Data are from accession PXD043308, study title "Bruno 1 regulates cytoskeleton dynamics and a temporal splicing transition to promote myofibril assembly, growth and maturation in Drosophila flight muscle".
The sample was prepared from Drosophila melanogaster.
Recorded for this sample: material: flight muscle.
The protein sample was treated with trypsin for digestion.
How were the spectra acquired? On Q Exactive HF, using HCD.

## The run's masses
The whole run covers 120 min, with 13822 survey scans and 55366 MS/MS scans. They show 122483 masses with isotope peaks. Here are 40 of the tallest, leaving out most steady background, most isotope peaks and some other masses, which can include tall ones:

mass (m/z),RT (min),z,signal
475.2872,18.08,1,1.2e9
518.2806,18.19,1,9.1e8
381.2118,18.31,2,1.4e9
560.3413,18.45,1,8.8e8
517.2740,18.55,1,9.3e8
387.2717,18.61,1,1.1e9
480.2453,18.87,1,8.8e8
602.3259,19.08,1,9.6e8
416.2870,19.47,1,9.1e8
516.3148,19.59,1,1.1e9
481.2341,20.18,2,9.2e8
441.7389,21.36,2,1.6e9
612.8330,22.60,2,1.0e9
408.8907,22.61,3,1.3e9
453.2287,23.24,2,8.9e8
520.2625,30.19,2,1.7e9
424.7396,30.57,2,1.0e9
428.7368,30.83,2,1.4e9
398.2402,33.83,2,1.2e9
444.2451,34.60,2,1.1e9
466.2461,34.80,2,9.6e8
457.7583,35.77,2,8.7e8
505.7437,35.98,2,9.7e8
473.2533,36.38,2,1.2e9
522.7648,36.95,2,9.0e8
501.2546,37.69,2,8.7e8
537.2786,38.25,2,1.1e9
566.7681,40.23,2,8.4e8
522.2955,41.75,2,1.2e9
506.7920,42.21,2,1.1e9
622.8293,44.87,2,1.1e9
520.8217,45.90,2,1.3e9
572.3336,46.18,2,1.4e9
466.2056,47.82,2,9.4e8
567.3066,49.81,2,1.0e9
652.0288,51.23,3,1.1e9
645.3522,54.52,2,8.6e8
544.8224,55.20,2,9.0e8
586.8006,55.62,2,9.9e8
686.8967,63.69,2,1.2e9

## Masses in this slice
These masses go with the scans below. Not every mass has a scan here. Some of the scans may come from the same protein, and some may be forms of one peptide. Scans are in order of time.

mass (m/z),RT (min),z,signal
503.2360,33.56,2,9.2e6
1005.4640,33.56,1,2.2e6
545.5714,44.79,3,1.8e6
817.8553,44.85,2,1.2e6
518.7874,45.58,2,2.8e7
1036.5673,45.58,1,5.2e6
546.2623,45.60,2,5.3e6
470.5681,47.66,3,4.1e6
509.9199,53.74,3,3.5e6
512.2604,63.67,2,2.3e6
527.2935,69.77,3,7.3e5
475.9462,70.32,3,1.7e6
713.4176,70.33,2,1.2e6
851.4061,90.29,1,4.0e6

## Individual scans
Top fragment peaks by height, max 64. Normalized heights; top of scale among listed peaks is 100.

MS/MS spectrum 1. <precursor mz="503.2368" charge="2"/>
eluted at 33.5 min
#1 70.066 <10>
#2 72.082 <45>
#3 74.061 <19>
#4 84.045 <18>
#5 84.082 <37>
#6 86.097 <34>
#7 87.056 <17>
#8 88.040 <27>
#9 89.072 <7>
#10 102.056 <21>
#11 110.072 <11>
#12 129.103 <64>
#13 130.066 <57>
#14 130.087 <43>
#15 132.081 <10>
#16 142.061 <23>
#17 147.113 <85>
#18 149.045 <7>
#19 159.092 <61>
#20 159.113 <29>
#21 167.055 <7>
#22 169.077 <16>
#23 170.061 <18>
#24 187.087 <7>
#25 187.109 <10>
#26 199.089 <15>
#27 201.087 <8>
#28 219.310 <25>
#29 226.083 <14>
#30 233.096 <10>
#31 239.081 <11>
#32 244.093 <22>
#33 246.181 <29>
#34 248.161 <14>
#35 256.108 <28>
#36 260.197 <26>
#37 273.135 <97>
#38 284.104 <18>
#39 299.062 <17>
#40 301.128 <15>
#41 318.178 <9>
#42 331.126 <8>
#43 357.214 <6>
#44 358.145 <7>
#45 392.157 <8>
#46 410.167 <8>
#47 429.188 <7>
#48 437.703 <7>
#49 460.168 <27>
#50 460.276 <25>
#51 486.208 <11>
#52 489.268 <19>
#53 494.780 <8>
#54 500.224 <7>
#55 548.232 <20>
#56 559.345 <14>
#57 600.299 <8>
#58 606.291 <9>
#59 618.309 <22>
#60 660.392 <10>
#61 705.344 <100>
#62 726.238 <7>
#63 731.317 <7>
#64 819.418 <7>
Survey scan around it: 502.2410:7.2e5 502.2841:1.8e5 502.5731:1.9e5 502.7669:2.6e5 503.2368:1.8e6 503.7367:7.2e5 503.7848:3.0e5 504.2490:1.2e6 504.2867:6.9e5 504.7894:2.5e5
Plausible peptides: {"NWSENEVK": 0.99}
Protein: Large ribosomal subunit protein uL29m (mRpL47, Q8T3V6)
Fragment assignments:
ion	m/z
V immonium	72.08
E-H2O immonium	84.05
K-NH3 immonium	84.08
a1	87.06
E immonium	102.06
y1-H2O	129.10
y1-NH3	130.09
y1	147.11
W immonium	159.09
internal EN-H2O	226.08
internal EN	244.09
y2	246.18
a2	273.14
b2-NH3	284.10
b2	301.13
internal SEN	331.13
y3-H2O	357.21
y7-NH3²⁺	437.70
internal SENE	460.17
y4	489.27
y5-H2O	600.30
y5	618.31
y6	705.34

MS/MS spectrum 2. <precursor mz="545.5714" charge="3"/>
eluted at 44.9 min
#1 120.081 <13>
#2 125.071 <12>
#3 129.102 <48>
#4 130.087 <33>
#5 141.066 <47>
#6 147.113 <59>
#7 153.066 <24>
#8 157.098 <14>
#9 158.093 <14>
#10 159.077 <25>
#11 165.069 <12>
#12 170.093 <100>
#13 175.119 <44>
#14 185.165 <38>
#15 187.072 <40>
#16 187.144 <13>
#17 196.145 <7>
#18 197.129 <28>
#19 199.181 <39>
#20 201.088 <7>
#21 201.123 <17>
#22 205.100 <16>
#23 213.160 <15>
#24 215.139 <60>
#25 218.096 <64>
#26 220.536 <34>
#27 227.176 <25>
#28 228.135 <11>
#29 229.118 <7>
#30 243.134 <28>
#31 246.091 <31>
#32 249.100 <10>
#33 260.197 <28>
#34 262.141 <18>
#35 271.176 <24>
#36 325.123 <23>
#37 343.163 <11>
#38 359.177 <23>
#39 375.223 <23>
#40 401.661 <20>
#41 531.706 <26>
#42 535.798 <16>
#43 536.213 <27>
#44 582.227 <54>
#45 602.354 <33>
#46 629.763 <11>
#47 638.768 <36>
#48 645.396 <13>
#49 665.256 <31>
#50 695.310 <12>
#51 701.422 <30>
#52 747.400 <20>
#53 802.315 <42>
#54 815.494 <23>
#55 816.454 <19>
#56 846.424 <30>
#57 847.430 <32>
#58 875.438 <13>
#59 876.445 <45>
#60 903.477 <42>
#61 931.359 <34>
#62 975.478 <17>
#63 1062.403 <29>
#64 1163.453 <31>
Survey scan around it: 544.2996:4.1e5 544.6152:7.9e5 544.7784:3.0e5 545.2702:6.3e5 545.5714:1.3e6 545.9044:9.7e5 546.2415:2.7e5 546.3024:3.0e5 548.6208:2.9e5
Plausible peptides: {"NMLLTMEHEC(cam)NDK": 0.99}
Protein: Large ribosomal subunit protein uL29m (mRpL47, Q8T3V6)
Fragment assignments:
ion	m/z
y1-H2O	129.10
y1-NH3	130.09
y1	147.11
a2	218.10
b2	246.09
y2	262.14
b3	359.18
y6²⁺	401.66
y8²⁺	531.71
y4	536.21
y9²⁺	582.23
y10-H2O²⁺	629.76
y10²⁺	638.77
y5	665.26
y11²⁺	695.31
y6	802.32
y7	931.36
y8	1062.40
y9	1163.45

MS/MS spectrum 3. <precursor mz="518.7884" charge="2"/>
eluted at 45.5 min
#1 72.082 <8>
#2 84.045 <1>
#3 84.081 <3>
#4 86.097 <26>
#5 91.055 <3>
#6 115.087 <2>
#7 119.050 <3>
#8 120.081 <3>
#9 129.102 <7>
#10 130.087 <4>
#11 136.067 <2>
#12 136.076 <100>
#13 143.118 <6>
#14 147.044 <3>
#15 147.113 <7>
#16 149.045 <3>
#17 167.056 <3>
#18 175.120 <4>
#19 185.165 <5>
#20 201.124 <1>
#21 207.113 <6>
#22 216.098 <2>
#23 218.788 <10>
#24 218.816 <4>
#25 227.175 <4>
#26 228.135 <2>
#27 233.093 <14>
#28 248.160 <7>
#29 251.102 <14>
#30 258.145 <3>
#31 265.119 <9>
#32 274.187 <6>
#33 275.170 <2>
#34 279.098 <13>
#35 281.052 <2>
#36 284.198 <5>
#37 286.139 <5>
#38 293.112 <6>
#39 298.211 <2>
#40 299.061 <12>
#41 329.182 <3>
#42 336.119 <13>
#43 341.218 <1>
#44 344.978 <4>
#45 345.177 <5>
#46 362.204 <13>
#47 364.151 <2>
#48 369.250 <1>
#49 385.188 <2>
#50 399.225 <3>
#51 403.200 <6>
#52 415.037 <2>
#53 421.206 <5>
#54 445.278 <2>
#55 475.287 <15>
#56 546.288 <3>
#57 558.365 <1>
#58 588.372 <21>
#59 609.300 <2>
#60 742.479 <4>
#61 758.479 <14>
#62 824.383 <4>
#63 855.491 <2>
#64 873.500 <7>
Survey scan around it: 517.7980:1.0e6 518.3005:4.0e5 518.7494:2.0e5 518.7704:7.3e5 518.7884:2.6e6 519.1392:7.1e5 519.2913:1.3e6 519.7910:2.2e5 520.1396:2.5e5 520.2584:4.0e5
Plausible peptides: {"YDGIILNTK": 0.99}
Protein: Large ribosomal subunit protein uL5 (RpL11, P46222)
Fragment assignments:
ion	m/z
K-NH3 immonium	84.08
L/I immonium	86.10
y1-H2O	129.10
y1-NH3	130.09
Y immonium	136.08
y1	147.11
internal NT	216.10
internal II	227.18
internal LN	228.14
y2	248.16
a2	251.10
b2	279.10
internal GII	284.20
internal DGI	286.14
internal LNT	329.18
b3	336.12
internal ILN	341.22
y3-NH3	345.18
y3	362.20
internal DGII	399.23
y4	475.29
y5	588.37
y7	758.48
y8-H2O	855.49
y8	873.50

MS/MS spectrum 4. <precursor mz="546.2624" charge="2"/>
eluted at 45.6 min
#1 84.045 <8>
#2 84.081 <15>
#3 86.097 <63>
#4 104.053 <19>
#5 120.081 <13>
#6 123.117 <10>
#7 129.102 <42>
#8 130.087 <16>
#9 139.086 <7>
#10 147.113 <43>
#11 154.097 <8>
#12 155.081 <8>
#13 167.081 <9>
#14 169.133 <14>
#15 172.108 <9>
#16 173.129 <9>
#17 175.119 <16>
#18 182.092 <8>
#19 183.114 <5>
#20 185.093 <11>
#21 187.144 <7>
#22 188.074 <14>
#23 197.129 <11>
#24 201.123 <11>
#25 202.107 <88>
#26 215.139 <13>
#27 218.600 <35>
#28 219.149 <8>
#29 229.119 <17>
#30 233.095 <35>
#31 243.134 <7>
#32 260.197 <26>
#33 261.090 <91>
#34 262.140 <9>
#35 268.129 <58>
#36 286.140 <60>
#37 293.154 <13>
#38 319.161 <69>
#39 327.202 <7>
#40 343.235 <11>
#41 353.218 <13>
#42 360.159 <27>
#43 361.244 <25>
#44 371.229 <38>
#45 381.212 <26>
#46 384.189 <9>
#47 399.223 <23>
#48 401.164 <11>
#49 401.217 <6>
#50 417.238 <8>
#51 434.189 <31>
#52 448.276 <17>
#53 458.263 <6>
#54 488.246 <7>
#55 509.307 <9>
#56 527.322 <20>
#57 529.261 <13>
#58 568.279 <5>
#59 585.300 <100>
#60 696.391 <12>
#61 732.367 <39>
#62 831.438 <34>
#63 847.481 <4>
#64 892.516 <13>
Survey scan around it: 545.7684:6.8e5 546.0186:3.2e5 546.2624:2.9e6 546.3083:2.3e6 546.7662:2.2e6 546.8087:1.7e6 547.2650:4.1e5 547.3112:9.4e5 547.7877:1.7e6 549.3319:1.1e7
Plausible peptides: {"MEVFPSPER": 0.99}
Protein: Large ribosomal subunit protein uL29m (mRpL47, Q8T3V6)
Fragment assignments:
ion	m/z
E-H2O immonium	84.05
M immonium	104.05
F immonium	120.08
y1	175.12
a2	233.10
b2	261.09
y5²⁺	293.15
b3	360.16
y3-NH3	384.19
y3	401.22
y4	488.25
y5-NH3	568.28
y5	585.30
y6	732.37
y7	831.44

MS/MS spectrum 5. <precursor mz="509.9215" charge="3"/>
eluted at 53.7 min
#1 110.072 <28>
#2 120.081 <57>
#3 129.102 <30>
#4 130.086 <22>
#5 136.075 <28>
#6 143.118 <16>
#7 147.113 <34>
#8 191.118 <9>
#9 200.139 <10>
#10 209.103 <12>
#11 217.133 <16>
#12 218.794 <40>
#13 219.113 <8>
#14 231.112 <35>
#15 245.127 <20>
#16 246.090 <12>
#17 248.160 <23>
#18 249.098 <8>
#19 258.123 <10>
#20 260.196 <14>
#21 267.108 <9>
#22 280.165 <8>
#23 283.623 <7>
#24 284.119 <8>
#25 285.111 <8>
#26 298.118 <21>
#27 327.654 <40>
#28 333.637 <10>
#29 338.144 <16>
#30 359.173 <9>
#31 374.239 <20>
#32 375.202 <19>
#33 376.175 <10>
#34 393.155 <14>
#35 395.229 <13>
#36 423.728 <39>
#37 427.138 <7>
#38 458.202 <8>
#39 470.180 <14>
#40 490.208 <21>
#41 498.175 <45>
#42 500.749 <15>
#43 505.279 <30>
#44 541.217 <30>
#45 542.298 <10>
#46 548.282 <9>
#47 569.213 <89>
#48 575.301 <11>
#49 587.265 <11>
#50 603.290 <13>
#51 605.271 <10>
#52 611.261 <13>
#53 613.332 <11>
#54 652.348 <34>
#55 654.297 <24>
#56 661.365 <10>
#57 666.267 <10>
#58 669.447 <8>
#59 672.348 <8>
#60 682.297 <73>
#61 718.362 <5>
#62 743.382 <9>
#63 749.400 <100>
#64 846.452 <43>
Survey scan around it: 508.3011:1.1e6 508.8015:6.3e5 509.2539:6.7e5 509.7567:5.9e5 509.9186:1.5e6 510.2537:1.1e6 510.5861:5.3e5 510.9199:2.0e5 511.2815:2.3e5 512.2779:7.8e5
Plausible peptides: {"AC(cam)EHALPPFMNLK": 0.99}
Protein: Large ribosomal subunit protein uL29m (mRpL47, Q8T3V6)
Fragment assignments:
ion	m/z
H immonium	110.07
F immonium	120.08
y1-H2O	129.10
y1-NH3	130.09
y1	147.11
internal HA	209.10
internal PF-CO	217.13
internal PF	245.13
internal MN	246.09
internal EH-H2O	249.10
y2	260.20
internal EH	267.11
b5²⁺	285.11
internal EHA	338.14
internal MNL	359.17
y3	374.24
y6²⁺	375.20
internal FMN	393.16
y7²⁺	423.73
internal C(cam)EH	427.14
a4	470.18
internal PFMN	490.21
b4	498.18
y4	505.28
a5	541.22
b5	569.21
internal PPFMN	587.27
y5	652.35
a6	654.30
b6	682.30
y6	749.40
y7	846.45

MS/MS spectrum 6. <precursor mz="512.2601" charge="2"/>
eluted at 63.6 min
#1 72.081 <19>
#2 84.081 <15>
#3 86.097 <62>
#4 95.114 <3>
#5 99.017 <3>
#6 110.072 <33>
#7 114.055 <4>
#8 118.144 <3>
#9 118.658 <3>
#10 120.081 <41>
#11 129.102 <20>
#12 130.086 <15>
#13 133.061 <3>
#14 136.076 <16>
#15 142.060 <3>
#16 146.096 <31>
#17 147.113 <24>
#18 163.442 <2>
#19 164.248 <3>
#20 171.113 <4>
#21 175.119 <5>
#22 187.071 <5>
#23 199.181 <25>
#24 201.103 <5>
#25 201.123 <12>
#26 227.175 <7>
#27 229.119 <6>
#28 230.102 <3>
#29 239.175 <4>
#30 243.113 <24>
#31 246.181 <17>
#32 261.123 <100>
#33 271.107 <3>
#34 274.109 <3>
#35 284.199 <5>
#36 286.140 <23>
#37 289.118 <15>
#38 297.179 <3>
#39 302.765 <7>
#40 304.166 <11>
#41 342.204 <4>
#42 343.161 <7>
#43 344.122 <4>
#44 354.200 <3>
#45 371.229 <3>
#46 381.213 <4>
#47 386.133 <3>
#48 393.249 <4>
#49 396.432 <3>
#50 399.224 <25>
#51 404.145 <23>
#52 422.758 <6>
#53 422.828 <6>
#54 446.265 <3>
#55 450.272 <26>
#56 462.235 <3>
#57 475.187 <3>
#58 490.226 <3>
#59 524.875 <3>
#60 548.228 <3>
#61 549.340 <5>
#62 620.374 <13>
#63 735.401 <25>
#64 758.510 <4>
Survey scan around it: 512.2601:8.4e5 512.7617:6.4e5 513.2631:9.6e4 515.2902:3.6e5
Plausible peptides: {"(+26)-DFDAVGFVK": 0.80, "anything else": 0.20}
Protein: ADP,ATP carrier protein (sesB, Q26365), if the peptide is right
Fragment assignments:
ion	m/z
V immonium	72.08
K-NH3 immonium	84.08
a1	114.06
F immonium	120.08
y1-H2O	129.10
y1-NH3	130.09
y1	147.11
internal AV	171.11
internal DA	187.07
y2	246.18
a2	261.12
b2-H2O	271.11
internal DAV	286.14
b2	289.12
internal VGF	304.17
internal DAVG	343.16
b3-H2O	386.13
y3	393.25
b3	404.15
y4	450.27
b4	475.19
y5	549.34
y6	620.37
y7	735.40

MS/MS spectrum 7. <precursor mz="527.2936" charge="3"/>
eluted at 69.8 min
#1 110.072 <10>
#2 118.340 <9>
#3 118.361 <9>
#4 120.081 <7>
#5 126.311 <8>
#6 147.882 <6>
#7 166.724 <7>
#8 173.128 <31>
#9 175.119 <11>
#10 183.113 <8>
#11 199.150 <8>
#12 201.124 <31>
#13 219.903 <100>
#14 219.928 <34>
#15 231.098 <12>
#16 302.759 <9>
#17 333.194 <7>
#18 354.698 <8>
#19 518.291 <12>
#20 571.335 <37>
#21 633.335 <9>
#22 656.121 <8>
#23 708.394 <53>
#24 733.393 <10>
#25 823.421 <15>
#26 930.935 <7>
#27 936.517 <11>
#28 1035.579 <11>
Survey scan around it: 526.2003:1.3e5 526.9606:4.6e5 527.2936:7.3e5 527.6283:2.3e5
Plausible peptides: {"LSITEVLDHPWIR at M+1": 0.99}
Protein: Peripheral plasma membrane protein CASK (CASK, Q24210)
Fragment assignments:
ion	m/z
H immonium	110.07
a2	173.13
y1	175.12
b2-H2O	183.11
b2	201.12
internal TE	231.10
y5²⁺	354.70
y8²⁺	518.29
y4	571.34
y10²⁺	633.34
y5	708.39
y12²⁺	733.39
y6	823.42
y8	1035.58

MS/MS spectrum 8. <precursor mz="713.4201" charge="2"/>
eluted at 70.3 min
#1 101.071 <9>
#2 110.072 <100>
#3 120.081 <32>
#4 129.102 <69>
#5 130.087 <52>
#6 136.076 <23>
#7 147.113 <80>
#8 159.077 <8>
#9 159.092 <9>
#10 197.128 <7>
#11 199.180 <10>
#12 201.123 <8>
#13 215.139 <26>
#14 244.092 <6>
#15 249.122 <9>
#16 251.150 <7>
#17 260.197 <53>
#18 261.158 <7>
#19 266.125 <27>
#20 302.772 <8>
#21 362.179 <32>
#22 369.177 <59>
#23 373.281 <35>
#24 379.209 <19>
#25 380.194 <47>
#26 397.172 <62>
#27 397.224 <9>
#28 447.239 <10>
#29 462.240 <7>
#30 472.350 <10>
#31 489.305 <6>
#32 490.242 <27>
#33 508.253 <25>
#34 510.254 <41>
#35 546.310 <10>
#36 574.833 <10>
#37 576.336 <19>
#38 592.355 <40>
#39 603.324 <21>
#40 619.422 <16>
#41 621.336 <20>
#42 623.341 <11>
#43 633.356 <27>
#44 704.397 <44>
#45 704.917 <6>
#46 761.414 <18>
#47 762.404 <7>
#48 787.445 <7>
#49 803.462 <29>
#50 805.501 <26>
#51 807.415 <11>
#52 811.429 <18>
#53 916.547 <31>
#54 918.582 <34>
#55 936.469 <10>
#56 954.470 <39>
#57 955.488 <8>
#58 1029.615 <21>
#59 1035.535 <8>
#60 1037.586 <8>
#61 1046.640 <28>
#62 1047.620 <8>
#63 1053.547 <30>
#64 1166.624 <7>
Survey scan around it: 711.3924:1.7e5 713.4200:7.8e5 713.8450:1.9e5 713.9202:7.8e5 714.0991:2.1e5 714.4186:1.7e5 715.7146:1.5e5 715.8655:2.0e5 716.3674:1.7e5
Plausible peptides: {"ELHQLWFVLLK": 0.99}
Protein: Large ribosomal subunit protein uL29m (mRpL47, Q8T3V6)
Fragment assignments:
ion	m/z
Q immonium	101.07
H immonium	110.07
F immonium	120.08
y1-H2O	129.10
y1-NH3	130.09
y1	147.11
W immonium	159.09
a2	215.14
internal LH	251.15
y2	260.20
internal HQ	266.13
b3-H2O	362.18
y3	373.28
internal LHQ	379.21
b3	380.19
internal LWF	447.24
y4	472.35
b4-H2O	490.24
b4	508.25
internal LWFV	546.31
y9²⁺	592.36
b5-H2O	603.32
y5	619.42
b5	621.34
y6	805.50
b6	807.42
y7	918.58
b7-H2O	936.47
y8-NH3	1029.62
b8-H2O	1035.54
y8	1046.64
b8	1053.55
b9	1166.62

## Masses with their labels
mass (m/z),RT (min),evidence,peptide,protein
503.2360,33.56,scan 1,NWSENEVK,mRpL47
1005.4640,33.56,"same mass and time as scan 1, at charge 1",NWSENEVK,mRpL47
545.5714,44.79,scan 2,NMLLTMEHEC(cam)NDK,mRpL47
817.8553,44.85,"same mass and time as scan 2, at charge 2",NMLLTMEHEC(cam)NDK,mRpL47
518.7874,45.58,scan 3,YDGIILNTK,RpL11
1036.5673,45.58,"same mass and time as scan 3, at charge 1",YDGIILNTK,RpL11
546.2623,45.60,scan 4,MEVFPSPER,mRpL47
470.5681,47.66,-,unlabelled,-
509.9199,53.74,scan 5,AC(cam)EHALPPFMNLK,mRpL47
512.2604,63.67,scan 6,(+26)-DFDAVGFVK (uncertain),"sesB, if the peptide is right"
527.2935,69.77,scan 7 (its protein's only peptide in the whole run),LSITEVLDHPWIR at M+1,CASK (rests on one peptide)
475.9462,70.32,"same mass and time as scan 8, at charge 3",ELHQLWFVLLK,mRpL47
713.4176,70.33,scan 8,ELHQLWFVLLK,mRpL47
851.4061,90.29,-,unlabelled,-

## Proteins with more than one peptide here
- Scans 1, 2, 4, 5 and 8: 5 peptides of Large ribosomal subunit protein uL29m (mRpL47, Q8T3V6). These scans cover residues 68-75, 92-102, 105-126 and 176-188 of its 271 residues.